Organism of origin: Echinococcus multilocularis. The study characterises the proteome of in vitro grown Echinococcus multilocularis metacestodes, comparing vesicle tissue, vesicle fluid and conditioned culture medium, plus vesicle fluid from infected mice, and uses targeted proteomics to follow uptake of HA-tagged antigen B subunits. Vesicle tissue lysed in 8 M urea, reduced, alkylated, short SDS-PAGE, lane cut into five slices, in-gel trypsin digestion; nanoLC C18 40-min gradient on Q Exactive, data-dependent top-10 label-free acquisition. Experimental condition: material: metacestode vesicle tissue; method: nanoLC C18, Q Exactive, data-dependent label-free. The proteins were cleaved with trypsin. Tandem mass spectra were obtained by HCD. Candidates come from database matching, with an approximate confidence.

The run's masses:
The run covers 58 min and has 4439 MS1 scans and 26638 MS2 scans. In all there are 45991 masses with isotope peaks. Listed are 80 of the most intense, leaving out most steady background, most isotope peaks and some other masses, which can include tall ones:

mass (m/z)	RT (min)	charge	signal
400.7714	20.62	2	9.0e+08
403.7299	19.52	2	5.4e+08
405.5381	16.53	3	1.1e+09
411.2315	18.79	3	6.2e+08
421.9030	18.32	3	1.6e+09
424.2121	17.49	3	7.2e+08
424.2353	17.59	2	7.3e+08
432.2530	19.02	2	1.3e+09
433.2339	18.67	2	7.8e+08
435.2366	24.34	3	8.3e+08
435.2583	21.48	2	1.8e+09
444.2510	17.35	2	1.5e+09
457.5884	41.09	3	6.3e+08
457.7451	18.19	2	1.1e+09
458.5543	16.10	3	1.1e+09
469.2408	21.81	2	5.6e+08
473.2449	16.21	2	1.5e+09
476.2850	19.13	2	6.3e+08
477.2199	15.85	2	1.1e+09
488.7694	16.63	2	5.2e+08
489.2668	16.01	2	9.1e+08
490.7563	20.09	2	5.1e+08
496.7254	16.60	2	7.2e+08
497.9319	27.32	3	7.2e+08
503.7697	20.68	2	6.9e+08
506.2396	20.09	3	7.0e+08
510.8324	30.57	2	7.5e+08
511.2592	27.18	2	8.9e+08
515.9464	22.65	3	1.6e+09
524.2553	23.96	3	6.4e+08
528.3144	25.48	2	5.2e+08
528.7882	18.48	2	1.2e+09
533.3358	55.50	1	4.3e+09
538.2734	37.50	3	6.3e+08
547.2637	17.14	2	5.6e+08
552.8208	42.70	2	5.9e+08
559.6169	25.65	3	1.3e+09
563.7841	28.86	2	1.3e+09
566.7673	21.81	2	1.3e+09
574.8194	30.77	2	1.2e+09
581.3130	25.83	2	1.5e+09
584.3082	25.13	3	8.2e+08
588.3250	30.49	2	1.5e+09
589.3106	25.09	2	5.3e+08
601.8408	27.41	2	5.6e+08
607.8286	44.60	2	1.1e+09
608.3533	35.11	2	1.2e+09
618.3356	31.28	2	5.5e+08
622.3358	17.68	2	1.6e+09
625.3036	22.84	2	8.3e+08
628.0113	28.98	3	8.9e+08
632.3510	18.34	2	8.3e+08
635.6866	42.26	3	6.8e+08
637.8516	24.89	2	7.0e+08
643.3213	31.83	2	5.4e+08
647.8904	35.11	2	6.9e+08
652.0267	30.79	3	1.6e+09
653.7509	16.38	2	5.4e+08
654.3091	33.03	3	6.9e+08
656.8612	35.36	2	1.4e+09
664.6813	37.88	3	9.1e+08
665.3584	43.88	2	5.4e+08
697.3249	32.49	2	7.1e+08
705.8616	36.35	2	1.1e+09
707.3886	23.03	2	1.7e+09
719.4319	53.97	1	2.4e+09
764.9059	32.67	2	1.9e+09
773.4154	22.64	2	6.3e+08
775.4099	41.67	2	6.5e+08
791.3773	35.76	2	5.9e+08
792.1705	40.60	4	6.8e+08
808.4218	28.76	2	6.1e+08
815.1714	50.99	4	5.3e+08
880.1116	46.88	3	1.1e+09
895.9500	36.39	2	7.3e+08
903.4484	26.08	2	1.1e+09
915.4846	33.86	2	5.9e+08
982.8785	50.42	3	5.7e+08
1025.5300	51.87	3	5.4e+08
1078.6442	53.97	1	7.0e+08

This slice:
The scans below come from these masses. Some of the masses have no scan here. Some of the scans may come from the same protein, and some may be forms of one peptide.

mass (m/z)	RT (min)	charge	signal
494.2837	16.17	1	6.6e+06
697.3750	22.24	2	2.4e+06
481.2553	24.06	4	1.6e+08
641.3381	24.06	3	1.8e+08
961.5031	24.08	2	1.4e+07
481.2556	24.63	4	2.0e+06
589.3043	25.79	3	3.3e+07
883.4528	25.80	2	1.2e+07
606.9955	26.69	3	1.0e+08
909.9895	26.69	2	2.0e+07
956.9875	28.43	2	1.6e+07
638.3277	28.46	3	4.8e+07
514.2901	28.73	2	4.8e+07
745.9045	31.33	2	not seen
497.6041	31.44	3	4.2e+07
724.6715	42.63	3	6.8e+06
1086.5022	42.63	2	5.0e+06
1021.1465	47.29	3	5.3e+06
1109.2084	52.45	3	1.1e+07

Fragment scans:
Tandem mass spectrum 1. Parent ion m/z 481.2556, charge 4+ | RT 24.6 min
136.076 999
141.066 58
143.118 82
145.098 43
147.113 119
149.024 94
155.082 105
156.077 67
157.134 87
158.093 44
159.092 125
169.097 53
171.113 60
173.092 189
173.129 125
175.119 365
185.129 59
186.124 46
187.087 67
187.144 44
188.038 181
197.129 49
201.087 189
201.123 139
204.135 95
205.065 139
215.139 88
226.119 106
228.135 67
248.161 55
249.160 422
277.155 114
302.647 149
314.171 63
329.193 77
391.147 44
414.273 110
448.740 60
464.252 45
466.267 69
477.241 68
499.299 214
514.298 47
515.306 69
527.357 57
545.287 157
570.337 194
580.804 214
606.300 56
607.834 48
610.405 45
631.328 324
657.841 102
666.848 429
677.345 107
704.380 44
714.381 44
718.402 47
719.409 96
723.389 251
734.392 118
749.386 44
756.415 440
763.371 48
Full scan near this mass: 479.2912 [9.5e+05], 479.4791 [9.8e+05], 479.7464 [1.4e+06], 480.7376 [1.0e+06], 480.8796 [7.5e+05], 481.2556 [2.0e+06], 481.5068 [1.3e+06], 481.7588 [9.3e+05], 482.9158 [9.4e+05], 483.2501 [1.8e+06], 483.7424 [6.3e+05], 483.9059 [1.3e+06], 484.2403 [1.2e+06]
Annotated peaks: immonium Y 136.076 | internal VA-CO 143.118 | internal AT-CO 145.098 | internal AT-H2O 155.082 | internal LA-CO 157.134 | y1-NH3 158.093 | internal VA 171.113 | internal AT 173.092 | y1 175.119 | internal LA 185.129 | internal AE 201.087 | a2 249.160 | b2 277.155 | internal LAE 314.171 | y9^2 545.287 | y10^2 580.804 | y11^2 631.328 | y12-H2O^2 657.841 | y12^2 666.848 | y13-H2O^2 714.381 | y13^2 723.389
Interpretation: YLAEIATASERDEVAKR
Confidence: probable, 90%
From: 14-3-3 protein epsilon (EmuJ_000231300, A0A087W1V5)

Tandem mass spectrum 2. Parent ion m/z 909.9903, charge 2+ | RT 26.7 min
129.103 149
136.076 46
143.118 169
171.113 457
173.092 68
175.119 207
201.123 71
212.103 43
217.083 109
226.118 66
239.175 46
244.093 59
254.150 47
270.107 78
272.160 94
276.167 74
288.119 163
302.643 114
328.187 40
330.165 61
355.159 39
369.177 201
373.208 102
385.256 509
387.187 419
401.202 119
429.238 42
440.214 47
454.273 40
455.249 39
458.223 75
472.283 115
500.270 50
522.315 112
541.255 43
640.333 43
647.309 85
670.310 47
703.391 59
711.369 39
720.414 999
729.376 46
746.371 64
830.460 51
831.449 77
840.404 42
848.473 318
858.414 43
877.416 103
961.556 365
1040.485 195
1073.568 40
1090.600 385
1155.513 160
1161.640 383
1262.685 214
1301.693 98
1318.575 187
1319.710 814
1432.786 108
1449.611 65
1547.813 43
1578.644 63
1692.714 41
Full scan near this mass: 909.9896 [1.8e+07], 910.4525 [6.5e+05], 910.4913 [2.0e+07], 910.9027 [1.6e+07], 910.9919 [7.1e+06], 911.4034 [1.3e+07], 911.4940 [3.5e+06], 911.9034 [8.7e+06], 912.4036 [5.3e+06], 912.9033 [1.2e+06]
Annotated peaks: a2 143.118 | b2 171.113 | internal AT 173.092 | y1 175.119 | internal TD 217.083 | internal QP 226.118 | b3-H2O 254.150 | internal ATD-H2O 270.107 | b3 272.160 | internal ATD 288.119 | internal TDI 330.165 | b4-H2O 369.177 | y3 385.256 | b4 387.187 | internal ATDI 401.202 | b5 500.270 | y4 522.315 | b7-H2O 640.333 | y6-NH3 703.391 | b8-H2O 711.369 | y6 720.414 | b8 729.376 | y7-H2O 830.460 | y7-NH3 831.449 | b9-H2O 840.404 | y7 848.473 | b9 858.414 | y8 961.556 | y9-NH3 1073.568 | y9 1090.600 | y10 1161.640 | y11 1262.685 | y12-H2O 1301.693 | y12 1319.710 | y13 1432.786 | y14 1547.813
Interpretation: VATDIGTAELQPTHPIR
Confidence: confident, 99%
From: 14-3-3 protein epsilon (EmuJ_000231300, A0A087W1V5)
Looks chimeric with: KNEMYDYMVNQETR, charge 2, m/z 910.90; its peaks: y2 276.167 | y5 647.309 | y7 877.416 | y8 1040.485 | y9 1155.513 | y10 1318.575 | y11 1449.611

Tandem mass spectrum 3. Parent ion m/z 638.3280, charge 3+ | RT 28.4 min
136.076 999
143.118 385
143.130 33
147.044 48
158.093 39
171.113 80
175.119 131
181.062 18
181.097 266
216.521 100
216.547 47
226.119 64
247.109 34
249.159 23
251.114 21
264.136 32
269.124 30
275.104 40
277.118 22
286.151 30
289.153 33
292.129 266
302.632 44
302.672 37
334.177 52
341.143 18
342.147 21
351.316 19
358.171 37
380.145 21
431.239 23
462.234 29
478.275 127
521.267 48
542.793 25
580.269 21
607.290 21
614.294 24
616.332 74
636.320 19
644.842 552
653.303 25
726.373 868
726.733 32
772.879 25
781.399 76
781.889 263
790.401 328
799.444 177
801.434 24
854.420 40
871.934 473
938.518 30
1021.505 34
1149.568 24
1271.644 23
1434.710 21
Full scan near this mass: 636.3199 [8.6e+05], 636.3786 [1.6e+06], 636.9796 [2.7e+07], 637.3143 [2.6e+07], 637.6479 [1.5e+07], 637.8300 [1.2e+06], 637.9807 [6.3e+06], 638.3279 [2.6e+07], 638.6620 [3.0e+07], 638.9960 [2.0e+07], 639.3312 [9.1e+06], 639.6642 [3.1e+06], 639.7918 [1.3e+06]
Annotated peaks: immonium Y 136.076 | a2 143.118 | y1-NH3 158.093 | b2 171.113 | y1 175.119 | internal YQ-CO 264.136 | internal FE 277.118 | y2-NH3 286.151 | internal YQ 292.129 | b3 334.177 | y3 431.239 | b4 462.234 | y8^2 478.275 | y9^2 542.793 | b5-H2O 607.290 | y10^2 616.332 | y11^2 644.842 | y12^2 726.373 | y13-H2O^2 781.399 | y13-NH3^2 781.889 | y13^2 790.401 | y7 799.444 | y14^2 871.934 | y8-NH3 938.518 | y11-NH3 1271.644 | y12-NH3 1434.710
Interpretation: GIYQYGFERPSAIQQR
Confidence: confident, 99%
From: RNA helicase (EmuJ_000150000, A0A087VZF6)

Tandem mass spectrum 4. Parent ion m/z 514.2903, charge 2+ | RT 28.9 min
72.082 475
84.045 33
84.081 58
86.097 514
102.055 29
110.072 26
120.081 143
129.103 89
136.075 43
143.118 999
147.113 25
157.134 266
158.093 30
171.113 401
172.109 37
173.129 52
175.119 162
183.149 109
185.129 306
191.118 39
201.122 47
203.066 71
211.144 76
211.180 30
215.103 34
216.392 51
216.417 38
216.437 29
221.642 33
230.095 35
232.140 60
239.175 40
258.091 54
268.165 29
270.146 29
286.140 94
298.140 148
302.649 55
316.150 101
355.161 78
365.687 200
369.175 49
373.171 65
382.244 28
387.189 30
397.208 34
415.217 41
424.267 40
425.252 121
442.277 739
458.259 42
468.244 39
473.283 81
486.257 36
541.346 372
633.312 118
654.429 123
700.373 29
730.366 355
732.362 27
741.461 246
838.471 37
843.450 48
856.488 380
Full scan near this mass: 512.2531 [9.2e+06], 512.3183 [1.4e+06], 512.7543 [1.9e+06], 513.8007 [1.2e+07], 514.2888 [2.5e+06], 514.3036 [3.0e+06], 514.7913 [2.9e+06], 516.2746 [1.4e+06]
Annotated peaks: immonium Q-NH3 84.045 | immonium L/I 86.097 | a2 157.134 | y1-NH3 158.093 | y1 175.119 | b2 185.129 | y2 232.140 | y6^2 365.687 | y4 473.283 | y5 633.312 | y6 730.366 | y7 843.450
Interpretation: AILPC(cam)LQGR
Confidence: confident, 99%
From: RNA helicase (EmuJ_000150000, A0A087VZF6)
Looks chimeric with: AVDSLVPIGR, charge 2, m/z 513.80; its peaks: b2 171.113 | b3 286.140 | b4 373.171 | y4 442.277 | b5 486.257 | y5 541.346 | y6 654.429 | y7 741.461 | y8 856.488

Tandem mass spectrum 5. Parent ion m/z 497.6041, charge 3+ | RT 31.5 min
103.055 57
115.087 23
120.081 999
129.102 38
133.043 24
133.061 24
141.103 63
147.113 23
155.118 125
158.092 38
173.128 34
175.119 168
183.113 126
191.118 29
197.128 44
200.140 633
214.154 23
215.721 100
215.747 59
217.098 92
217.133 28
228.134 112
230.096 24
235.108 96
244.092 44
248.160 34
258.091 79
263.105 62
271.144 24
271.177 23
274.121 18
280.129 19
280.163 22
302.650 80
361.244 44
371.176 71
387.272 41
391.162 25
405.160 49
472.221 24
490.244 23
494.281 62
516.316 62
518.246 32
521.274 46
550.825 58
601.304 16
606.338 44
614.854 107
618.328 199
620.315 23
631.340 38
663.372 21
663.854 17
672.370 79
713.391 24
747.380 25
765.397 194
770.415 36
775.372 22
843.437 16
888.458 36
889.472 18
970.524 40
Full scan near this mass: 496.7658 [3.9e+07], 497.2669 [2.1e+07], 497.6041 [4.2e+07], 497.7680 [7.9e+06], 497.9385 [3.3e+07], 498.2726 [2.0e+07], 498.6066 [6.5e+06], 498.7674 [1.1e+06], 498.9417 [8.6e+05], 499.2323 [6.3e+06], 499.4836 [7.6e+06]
Annotated peaks: immonium F 120.081 | y1-NH3 158.092 | y1 175.119 | a2 235.108 | internal DQ 244.092 | b2 263.105 | y2-NH3 271.177 | y3 387.272 | b3 391.162 | y8^2 494.281 | y4 516.316 | y9^2 550.825 | y10-NH3^2 606.338 | y10^2 614.854 | y5 631.340 | y11-NH3^2 663.854 | y11^2 672.370 | y6-NH3 770.415 | b7-NH3 843.437 | y8-NH3 970.524
Interpretation: FDQLSLRDEVLR
Confidence: confident, 99%
From: RNA helicase (EmuJ_000150000, A0A087VZF6)
Looks chimeric with: NIFPC(cam)LTK, charge 2, m/z 496.77; its peaks: y1 147.113 | b2 228.134 | y2 248.160 | y3 361.244 | y4 521.274 | y5 618.328 | y6 765.397

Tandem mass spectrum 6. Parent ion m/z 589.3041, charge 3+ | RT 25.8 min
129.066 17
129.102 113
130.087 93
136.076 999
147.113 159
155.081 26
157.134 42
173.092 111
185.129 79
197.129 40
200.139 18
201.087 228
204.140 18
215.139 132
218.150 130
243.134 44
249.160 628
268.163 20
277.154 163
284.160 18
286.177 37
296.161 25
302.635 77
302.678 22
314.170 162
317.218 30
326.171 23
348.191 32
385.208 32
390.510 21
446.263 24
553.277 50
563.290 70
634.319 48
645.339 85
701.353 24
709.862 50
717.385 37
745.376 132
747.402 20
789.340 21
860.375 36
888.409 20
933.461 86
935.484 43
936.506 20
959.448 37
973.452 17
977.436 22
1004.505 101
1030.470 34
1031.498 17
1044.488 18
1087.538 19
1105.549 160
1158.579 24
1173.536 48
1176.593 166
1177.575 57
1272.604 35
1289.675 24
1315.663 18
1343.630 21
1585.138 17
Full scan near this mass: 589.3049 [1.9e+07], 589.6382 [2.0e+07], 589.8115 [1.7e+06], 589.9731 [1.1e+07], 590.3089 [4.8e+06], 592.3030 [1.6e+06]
Relative to scan 1, the neutral mass is about 156.10 Da lighter. The peaks in common include scan 1's b2. Moved by the same mass, divided by the ion's charge: that scan's y11^2 to 553.277 (y10^2 here), y13^2 to 645.339 (y12^2 here).
Annotated peaks: y1-H2O 129.102 | y1-NH3 130.087 | immonium Y 136.076 | y1 147.113 | internal AT-H2O 155.081 | internal LA-CO 157.134 | internal AT 173.092 | internal LA 185.129 | y2-H2O 200.139 | internal AE 201.087 | internal EI-CO 215.139 | y2 218.150 | internal EI 243.134 | a2 249.160 | internal IAT-H2O 268.163 | b2 277.154 | internal IAT 286.177 | internal LAE-H2O 296.161 | internal LAE 314.170 | y3 317.218 | b3 348.191 | internal AEIA 385.208 | y4 446.263 | y10^2 553.277 | y12^2 645.339 | y13-NH3^2 701.353 | y13^2 709.862 | y6 717.385 | y14^2 745.376 | y8 933.461 | y9 1004.505 | b10-H2O 1031.498 | y10-H2O 1087.538 | y10 1105.549 | y11-H2O 1158.579 | y11 1176.593 | y12 1289.675
Interpretation: YLAEIATASERDEVAK
Confidence: confident, 99%
From: 14-3-3 protein epsilon (EmuJ_000231300, A0A087W1V5)

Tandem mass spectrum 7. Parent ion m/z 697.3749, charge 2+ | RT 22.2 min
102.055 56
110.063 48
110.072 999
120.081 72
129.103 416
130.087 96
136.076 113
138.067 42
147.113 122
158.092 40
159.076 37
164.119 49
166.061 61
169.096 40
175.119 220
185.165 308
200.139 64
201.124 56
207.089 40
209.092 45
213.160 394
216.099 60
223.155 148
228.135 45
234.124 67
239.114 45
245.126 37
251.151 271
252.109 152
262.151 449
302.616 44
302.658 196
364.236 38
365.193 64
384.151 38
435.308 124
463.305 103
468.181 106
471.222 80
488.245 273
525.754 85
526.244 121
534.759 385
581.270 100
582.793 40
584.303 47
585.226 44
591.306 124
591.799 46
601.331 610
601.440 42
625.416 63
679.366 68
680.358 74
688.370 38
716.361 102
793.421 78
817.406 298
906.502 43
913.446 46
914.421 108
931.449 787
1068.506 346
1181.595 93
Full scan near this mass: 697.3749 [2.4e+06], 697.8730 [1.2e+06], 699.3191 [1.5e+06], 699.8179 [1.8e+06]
Annotated peaks: immonium E 102.055 | immonium H 110.072 | y1-NH3 158.092 | y1 175.119 | a2 185.165 | b2 213.160 | internal NT 216.099 | internal LH-CO 223.155 | y2-NH3 245.126 | internal LH 251.151 | internal HN 252.109 | y2 262.151 | internal LLH 364.236 | internal LHN 365.193 | a4 435.308 | b4 463.305 | internal HNTD 468.181 | y4-NH3 471.222 | y4 488.245 | y9-H2O^2 525.754 | y9-NH3^2 526.244 | y9^2 534.759 | y10-NH3^2 582.793 | y5-NH3 584.303 | y10^2 591.306 | y5 601.331 | parent-H2O^2 688.370 | y6 716.361 | b7 793.421 | y7 817.406 | b8 906.502 | y8-H2O 913.446 | y8-NH3 914.421 | y8 931.449 | y9 1068.506 | y10 1181.595
Interpretation: VLLHNTDLPESR
Confidence: confident, 99%
From: EF hand domain containing family member A2 (EmuJ_000912600, A0A068YH10)

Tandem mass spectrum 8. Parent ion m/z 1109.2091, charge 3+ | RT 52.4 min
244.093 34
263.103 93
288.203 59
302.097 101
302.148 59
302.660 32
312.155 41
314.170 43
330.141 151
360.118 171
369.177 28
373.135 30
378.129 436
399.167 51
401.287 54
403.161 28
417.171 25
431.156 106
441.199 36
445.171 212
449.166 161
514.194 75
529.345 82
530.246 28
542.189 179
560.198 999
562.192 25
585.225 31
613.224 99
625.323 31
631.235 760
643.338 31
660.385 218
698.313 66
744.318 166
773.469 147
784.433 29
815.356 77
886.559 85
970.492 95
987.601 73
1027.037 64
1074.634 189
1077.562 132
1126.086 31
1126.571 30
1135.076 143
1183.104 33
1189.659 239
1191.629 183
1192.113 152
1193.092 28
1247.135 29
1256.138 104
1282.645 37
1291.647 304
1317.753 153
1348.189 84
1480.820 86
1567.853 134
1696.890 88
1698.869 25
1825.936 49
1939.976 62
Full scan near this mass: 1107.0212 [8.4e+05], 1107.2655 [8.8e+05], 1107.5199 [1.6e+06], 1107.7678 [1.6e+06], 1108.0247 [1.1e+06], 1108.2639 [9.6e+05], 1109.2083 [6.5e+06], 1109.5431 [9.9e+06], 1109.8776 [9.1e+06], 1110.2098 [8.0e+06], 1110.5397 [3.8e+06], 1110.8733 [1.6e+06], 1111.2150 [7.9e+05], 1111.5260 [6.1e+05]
Annotated peaks: internal NE 244.093 | internal FD 263.103 | y2 288.203 | internal DDA 302.097 | a3 302.148 | internal IAE 314.170 | b3 330.141 | internal NEE 373.135 | internal FDD 378.129 | y3 401.287 | b4 445.171 | internal AFDD 449.166 | y4 529.345 | b5-H2O 542.189 | b5 560.198 | b6-H2O 613.224 | b6 631.235 | y5 660.385 | b7 744.318 | y6 773.469 | y13^2 784.433 | b8 815.356 | y7 886.559 | y16^2 970.492 | y8 987.601 | y17^2 1027.037 | y9 1074.634 | y18^2 1077.562 | y19^2 1135.076 | y20-NH3^2 1183.104 | y10 1189.659 | y21-H2O^2 1247.135 | y21^2 1256.138 | y22-H2O^2 1282.645 | y22^2 1291.647 | y11 1317.753 | y23^2 1348.189 | y12 1480.820 | y13 1567.853 | y14 1696.890 | y15 1825.936 | y16 1939.976
Interpretation: (pyro)-QAFDDAIAELDTLNEESYKDSTLIMQLLR
Confidence: confident, 99%
From: 14-3-3 protein epsilon (EmuJ_000231300, A0A087W1V5)

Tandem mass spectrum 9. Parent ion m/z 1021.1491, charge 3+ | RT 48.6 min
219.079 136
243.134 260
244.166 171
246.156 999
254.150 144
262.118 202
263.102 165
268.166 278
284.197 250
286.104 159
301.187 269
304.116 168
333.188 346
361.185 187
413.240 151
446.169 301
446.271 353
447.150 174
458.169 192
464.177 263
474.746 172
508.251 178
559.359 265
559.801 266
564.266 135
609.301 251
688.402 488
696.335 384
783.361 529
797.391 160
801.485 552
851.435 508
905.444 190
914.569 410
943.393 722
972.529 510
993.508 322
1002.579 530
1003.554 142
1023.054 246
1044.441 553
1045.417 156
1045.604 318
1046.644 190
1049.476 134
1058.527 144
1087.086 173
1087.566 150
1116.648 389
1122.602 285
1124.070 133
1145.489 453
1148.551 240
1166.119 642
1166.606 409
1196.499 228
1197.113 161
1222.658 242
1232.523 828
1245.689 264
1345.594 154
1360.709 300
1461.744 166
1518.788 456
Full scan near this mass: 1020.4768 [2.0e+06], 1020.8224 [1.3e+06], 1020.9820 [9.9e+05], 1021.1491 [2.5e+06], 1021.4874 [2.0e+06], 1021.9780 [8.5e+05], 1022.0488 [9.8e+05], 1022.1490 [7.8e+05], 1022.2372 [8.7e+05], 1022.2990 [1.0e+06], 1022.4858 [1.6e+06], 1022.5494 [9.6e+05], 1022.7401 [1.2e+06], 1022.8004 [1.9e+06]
Annotated peaks: -
Interpretation: no confident match
Seems to contain ions of: AM(ox)DGMGTDEAMIIEILGTR, charge 2, m/z 1020.48; its peaks: b2 219.079 | y3 333.188 | y4 446.271 | y5 559.359 | y6 688.402 | y7 801.485 | y8 914.569 | y9 1045.604 | y10 1116.648 | y11 1245.689 | y12 1360.709 | y14 1518.788

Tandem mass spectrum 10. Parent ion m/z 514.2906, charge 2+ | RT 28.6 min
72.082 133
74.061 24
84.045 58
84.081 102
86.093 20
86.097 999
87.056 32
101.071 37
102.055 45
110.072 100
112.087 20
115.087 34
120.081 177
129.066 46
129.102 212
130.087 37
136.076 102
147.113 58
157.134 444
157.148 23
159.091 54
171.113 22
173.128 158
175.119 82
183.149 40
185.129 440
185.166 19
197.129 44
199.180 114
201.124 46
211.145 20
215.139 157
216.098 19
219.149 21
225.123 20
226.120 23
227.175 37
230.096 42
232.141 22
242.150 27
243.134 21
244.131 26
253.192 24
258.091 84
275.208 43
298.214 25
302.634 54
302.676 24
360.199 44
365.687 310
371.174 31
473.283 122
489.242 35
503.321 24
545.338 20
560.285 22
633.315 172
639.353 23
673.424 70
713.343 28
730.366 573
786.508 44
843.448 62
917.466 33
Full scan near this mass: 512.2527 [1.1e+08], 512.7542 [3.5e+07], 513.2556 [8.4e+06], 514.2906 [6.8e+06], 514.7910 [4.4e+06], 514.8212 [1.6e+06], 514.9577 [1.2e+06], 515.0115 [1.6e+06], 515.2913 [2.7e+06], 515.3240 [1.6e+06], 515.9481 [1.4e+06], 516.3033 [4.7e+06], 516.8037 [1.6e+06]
Same precursor as scan 4 and at about the same time. Shared peaks include scan 4's b2, y1, y2, y4, y5, y6, y6^2 and y7.
Annotated peaks: immonium Q-NH3 84.045 | immonium L/I 86.097 | immonium Q 101.071 | immonium R-NH3 112.087 | a2 157.134 | y1 175.119 | internal LP-CO 183.149 | b2 185.129 | internal IL-CO 199.180 | internal LP 211.145 | internal IL 227.175 | internal PC(cam)-CO 230.096 | y2 232.141 | internal LQ 242.150 | internal PC(cam) 258.091 | b3 298.214 | y3 360.199 | y6^2 365.687 | internal LPC(cam) 371.174 | y4 473.283 | y5 633.315 | y6-NH3 713.343 | y6 730.366 | y7 843.448
Interpretation: AILPC(cam)LQGR
Confidence: confident, 99%
From: RNA helicase (EmuJ_000150000, A0A087VZF6)

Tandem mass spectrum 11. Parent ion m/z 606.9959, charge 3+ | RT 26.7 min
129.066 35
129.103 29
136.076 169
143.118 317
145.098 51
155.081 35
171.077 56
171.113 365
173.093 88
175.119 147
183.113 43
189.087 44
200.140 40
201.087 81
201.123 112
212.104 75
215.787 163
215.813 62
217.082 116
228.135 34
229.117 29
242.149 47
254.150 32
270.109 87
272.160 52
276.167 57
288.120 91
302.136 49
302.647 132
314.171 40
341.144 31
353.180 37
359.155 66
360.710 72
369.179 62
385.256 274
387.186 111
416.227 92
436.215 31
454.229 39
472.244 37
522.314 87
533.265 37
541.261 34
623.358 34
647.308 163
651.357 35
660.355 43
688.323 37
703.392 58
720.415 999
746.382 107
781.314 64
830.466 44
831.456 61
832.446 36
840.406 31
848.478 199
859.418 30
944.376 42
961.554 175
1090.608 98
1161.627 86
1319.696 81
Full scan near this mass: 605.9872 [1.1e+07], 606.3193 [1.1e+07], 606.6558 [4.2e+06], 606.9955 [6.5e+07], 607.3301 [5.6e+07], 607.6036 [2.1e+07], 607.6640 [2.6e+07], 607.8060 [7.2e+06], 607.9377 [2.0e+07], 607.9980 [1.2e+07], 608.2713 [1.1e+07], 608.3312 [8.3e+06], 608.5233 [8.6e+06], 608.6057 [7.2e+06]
The same neutral mass as scan 2, in a different charge state and at about the same time. The peaks in common include scan 2's y3, y4, y6, y7, y8, y9, y10 and y12.
Annotated peaks: a2 143.118 | internal AT-CO 145.098 | internal AT-H2O 155.081 | b2 171.113 | internal AT 173.093 | y1 175.119 | internal TD-CO 189.087 | internal AE 201.087 | internal DI-CO 201.123 | internal TD 217.082 | internal DI 229.117 | internal LQ 242.149 | b3-H2O 254.150 | internal ATD-H2O 270.109 | b3 272.160 | internal ATD 288.120 | internal TAE 302.136 | internal AEL 314.171 | internal GTAE 359.155 | y6^2 360.710 | b4-H2O 369.179 | y3 385.256 | b4 387.186 | y7-NH3^2 416.227 | y4 522.314 | y5 623.358 | y12-H2O^2 651.357 | y12^2 660.355 | y6-NH3 703.392 | y6 720.415 | y7-H2O 830.466 | y7-NH3 831.456 | b9-H2O 840.406 | y7 848.478 | y8 961.554 | y9 1090.608 | y10 1161.627 | y12 1319.696
Interpretation: VATDIGTAELQPTHPIR
Confidence: confident, 99%
From: 14-3-3 protein epsilon (EmuJ_000231300, A0A087W1V5)

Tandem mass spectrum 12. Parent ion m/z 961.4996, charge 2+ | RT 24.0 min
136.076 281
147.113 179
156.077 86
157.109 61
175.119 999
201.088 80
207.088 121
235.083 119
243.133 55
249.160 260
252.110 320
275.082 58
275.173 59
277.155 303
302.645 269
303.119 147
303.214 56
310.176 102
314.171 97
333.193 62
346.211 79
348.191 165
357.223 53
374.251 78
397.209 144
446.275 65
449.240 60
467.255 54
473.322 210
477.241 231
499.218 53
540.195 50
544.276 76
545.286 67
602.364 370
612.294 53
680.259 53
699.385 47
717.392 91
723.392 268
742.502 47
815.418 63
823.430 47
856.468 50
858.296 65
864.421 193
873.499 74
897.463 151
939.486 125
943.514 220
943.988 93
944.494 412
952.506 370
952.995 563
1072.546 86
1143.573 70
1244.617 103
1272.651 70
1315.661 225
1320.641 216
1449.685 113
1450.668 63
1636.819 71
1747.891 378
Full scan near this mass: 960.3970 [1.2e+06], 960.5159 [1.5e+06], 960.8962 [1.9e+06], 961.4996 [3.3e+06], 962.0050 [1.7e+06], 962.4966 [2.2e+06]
The same neutral mass as scan 1, in a different charge state. The peaks in common include scan 1's b2, y1, y9^2 and y13^2.
Annotated peaks: immonium Y 136.076 | y1-H2O 157.109 | y1 175.119 | internal AE 201.088 | internal EI 243.133 | a2 249.160 | b2 277.155 | y2 303.214 | internal LAE 314.171 | b3 348.191 | y3-NH3 357.223 | y3 374.251 | a4 449.240 | y4 473.322 | b4 477.241 | y9^2 545.286 | y5 602.364 | y6-H2O 699.385 | y6 717.392 | y13^2 723.392 | b8-H2O 815.418 | y15^2 823.430 | y7-NH3 856.468 | y7 873.499 | parent-H2O^2 952.506 | parent-NH3^2 952.995 | y9-NH3 1072.546 | y10-NH3 1143.573 | y11-NH3 1244.617 | y12-NH3 1315.661 | b12 1320.641 | b13 1449.685 | b16 1747.891
Interpretation: YLAEIATASERDEVAKR
Confidence: confident, 99%
From: 14-3-3 protein epsilon (EmuJ_000231300, A0A087W1V5)

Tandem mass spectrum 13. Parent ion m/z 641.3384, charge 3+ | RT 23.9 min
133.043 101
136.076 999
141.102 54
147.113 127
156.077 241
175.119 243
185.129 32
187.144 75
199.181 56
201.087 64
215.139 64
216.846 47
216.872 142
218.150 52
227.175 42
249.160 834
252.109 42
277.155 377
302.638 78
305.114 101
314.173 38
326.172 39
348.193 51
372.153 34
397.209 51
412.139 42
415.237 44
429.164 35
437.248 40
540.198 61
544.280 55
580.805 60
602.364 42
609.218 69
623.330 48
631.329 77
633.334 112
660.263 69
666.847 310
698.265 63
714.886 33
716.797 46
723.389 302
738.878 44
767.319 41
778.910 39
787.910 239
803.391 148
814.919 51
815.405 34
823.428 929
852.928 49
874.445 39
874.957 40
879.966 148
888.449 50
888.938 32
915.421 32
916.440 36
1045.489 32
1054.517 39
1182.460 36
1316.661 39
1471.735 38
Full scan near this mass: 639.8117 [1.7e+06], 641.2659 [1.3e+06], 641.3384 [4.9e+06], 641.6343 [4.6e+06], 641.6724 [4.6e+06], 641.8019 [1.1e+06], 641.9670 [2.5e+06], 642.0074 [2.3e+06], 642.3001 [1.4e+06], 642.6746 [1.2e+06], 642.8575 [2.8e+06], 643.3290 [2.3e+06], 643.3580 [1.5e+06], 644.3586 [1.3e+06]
The same neutral mass as scan 1, at another charge. The peaks in common include scan 1's b2, y1, y10^2, y11^2, y12^2 and y13^2.
Annotated peaks: immonium Y 136.076 | y1 175.119 | internal LA 185.129 | internal AE 201.087 | a2 249.160 | b2 277.155 | internal LAE 314.173 | b3 348.193 | y7^2 437.248 | y10^2 580.805 | y5 602.364 | y11^2 631.329 | y12^2 666.847 | y13^2 723.389 | y14-H2O^2 778.910 | y14^2 787.910 | y15-NH3^2 814.919 | y15^2 823.428 | b16^2 874.445 | y16^2 879.966
Interpretation: YLAEIATASERDEVAKR
Confidence: confident, 99%
From: 14-3-3 protein epsilon (EmuJ_000231300, A0A087W1V5)

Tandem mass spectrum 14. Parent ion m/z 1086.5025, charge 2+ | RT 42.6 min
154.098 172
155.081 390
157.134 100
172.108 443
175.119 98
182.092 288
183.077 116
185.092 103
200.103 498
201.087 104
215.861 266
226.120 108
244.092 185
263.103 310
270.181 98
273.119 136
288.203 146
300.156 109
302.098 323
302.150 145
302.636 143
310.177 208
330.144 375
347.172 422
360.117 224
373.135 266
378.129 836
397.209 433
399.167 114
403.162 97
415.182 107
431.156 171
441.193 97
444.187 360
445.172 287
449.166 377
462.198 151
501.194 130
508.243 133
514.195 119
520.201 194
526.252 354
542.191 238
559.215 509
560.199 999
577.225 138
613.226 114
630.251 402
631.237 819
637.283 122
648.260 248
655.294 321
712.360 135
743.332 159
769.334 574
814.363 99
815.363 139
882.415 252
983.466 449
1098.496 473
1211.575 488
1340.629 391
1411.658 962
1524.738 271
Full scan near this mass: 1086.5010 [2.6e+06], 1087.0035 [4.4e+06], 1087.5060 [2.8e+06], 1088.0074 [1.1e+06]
Annotated peaks: a2 172.108 | b2-H2O 182.092 | b2-NH3 183.077 | b2 200.103 | internal AE 201.087 | internal NE 244.092 | internal FD 263.103 | internal DAI 300.156 | internal DDA 302.098 | y2 310.177 | b3-NH3 330.144 | b3 347.172 | internal NEE 373.135 | internal FDD 378.129 | y3 397.209 | internal DDAI 415.182 | b4-H2O 444.187 | b4-NH3 445.172 | internal AFDD 449.166 | b4 462.198 | y4-H2O 508.243 | y4 526.252 | b5-H2O 559.215 | b5-NH3 560.199 | b5 577.225 | b6-H2O 630.251 | b6-NH3 631.237 | y5-H2O 637.283 | b6 648.260 | y5 655.294 | b7-H2O 743.332 | y6 769.334 | b8-H2O 814.363 | b8-NH3 815.363 | y7 882.415 | y8 983.466 | y9 1098.496 | y10 1211.575 | y11 1340.629 | y12 1411.658 | y13 1524.738
Interpretation: QAFDDAIAELDTLNEESYK
Confidence: confident, 99%
From: 14-3-3 protein epsilon (EmuJ_000231300, A0A087W1V5)

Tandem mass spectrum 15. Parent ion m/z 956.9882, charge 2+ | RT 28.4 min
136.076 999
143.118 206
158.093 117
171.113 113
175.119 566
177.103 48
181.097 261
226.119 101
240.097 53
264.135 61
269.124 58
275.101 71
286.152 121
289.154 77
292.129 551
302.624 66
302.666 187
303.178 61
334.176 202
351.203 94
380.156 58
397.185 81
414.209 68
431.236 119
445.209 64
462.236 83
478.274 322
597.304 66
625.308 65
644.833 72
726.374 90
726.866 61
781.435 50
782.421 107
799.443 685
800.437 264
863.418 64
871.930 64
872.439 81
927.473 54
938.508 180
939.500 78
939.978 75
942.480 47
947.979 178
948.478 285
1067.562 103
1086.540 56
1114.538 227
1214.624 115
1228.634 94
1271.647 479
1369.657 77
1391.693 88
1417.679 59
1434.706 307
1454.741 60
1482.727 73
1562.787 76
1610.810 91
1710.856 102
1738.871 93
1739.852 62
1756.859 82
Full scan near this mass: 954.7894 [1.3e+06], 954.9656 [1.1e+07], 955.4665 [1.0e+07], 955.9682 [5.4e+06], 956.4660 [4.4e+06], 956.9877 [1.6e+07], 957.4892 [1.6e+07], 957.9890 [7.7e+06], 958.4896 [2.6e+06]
The same neutral mass as scan 3, in a different charge state and at about the same time. Shared peaks include scan 3's b4, y1, y3, y7, y8^2, y11^2, y12^2 and y14^2.
Annotated peaks: immonium Y 136.076 | a2 143.118 | y1-NH3 158.093 | b2 171.113 | y1 175.119 | internal YQ-CO 264.135 | y2-NH3 286.152 | internal YQ 292.129 | y2 303.178 | b3 334.176 | y3-NH3 414.209 | y3 431.236 | b4-NH3 445.209 | b4 462.236 | y8^2 478.274 | a5 597.304 | b5 625.308 | y11^2 644.833 | y12^2 726.374 | y7-H2O 781.435 | y7-NH3 782.421 | y7 799.443 | y14-NH3^2 863.418 | y14^2 871.930 | y14^2 isotope 872.439 | y8-NH3 938.508 | parent-H2O^2 947.979 | parent-NH3^2 948.478 | y9-NH3 1067.562 | a9 1086.540 | b9 1114.538 | y10-NH3 1214.624 | y11-NH3 1271.647 | b12 1369.657 | y12-NH3 1434.706 | a13 1454.741 | b13 1482.727 | y13-NH3 1562.787 | b14 1610.810 | a15 1710.856 | b15 1738.871
Interpretation: GIYQYGFERPSAIQQR
Confidence: confident, 99%
From: RNA helicase (EmuJ_000150000, A0A087VZF6)

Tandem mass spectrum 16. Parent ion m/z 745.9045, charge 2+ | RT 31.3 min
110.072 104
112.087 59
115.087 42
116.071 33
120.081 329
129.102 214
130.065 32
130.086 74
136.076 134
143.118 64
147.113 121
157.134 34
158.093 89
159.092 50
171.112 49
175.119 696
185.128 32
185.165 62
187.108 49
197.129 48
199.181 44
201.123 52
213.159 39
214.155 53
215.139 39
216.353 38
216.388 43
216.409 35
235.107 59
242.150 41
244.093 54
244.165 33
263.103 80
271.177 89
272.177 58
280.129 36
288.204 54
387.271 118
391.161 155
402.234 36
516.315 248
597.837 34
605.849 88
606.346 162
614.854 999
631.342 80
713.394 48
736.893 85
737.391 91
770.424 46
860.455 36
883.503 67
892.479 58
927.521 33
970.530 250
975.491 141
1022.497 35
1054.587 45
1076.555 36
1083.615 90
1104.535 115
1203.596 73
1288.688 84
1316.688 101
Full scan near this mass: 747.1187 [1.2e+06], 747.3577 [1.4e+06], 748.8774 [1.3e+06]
The same neutral mass as scan 5, at another charge and at about the same time. The peaks in common include scan 5's b2, b3, y1, y3, y4, y5 and y10^2.
Annotated peaks: immonium R-NH3 112.087 | immonium F 120.081 | y1-NH3 158.093 | y1 175.119 | internal VL-CO 185.165 | internal LS 201.123 | internal VL 213.159 | internal QL-CO 214.155 | a2 235.107 | internal QL 242.150 | internal DQ 244.093 | b2 263.103 | y2-NH3 271.177 | y2 288.204 | y3 387.271 | b3 391.161 | y4 516.315 | y10-H2O^2 605.849 | y10-NH3^2 606.346 | y10^2 614.854 | y5 631.342 | parent-H2O^2 736.893 | parent-NH3^2 737.391 | b7 860.455 | y7-NH3 883.503 | y8-NH3 970.530 | b8 975.491 | y9-NH3 1083.615 | b9 1104.535 | b10 1203.596 | a11 1288.688 | b11 1316.688
Interpretation: FDQLSLRDEVLR
Confidence: confident, 99%
From: RNA helicase (EmuJ_000150000, A0A087VZF6)

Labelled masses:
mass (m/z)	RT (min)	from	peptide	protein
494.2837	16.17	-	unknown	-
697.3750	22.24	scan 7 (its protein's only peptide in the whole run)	VLLHNTDLPESR	EF hand domain containing family member A2 (A0A068YH10) (rests on one peptide)
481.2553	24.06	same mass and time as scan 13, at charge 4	YLAEIATASERDEVAKR	14-3-3 protein epsilon (A0A087W1V5)
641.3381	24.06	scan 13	YLAEIATASERDEVAKR	14-3-3 protein epsilon (A0A087W1V5)
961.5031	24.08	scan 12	YLAEIATASERDEVAKR	14-3-3 protein epsilon (A0A087W1V5)
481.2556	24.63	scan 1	YLAEIATASERDEVAKR	14-3-3 protein epsilon (A0A087W1V5)
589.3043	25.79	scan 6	YLAEIATASERDEVAK	14-3-3 protein epsilon (A0A087W1V5)
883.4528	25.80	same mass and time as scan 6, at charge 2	YLAEIATASERDEVAK	14-3-3 protein epsilon (A0A087W1V5)
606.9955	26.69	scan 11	VATDIGTAELQPTHPIR	14-3-3 protein epsilon (A0A087W1V5)
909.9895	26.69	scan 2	VATDIGTAELQPTHPIR	14-3-3 protein epsilon (A0A087W1V5)
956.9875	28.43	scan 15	GIYQYGFERPSAIQQR	RNA helicase (A0A087VZF6)
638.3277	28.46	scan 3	GIYQYGFERPSAIQQR	RNA helicase (A0A087VZF6)
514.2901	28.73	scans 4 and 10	AILPC(cam)LQGR	RNA helicase (A0A087VZF6)
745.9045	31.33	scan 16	FDQLSLRDEVLR	RNA helicase (A0A087VZF6)
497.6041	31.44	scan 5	FDQLSLRDEVLR	RNA helicase (A0A087VZF6)
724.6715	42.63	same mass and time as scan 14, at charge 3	QAFDDAIAELDTLNEESYK	14-3-3 protein epsilon (A0A087W1V5)
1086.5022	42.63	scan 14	QAFDDAIAELDTLNEESYK	14-3-3 protein epsilon (A0A087W1V5)
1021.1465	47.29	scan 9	unknown	-
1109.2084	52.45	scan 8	(pyro)-QAFDDAIAELDTLNEESYKDSTLIMQLLR	14-3-3 protein epsilon (A0A087W1V5)

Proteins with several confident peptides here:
- Scans 1, 2, 6, 8, 11, 12, 13 and 14: 5 peptides of 14-3-3 protein epsilon (EmuJ_000231300, A0A087W1V5). These scans cover residues 135-151, 158-174 and 201-229 of its 295 residues.
- Scans 3, 4, 5, 10, 15 and 16: 3 peptides of RNA helicase (EmuJ_000150000, A0A087VZF6). These scans cover residues 36-72 of its 407 residues.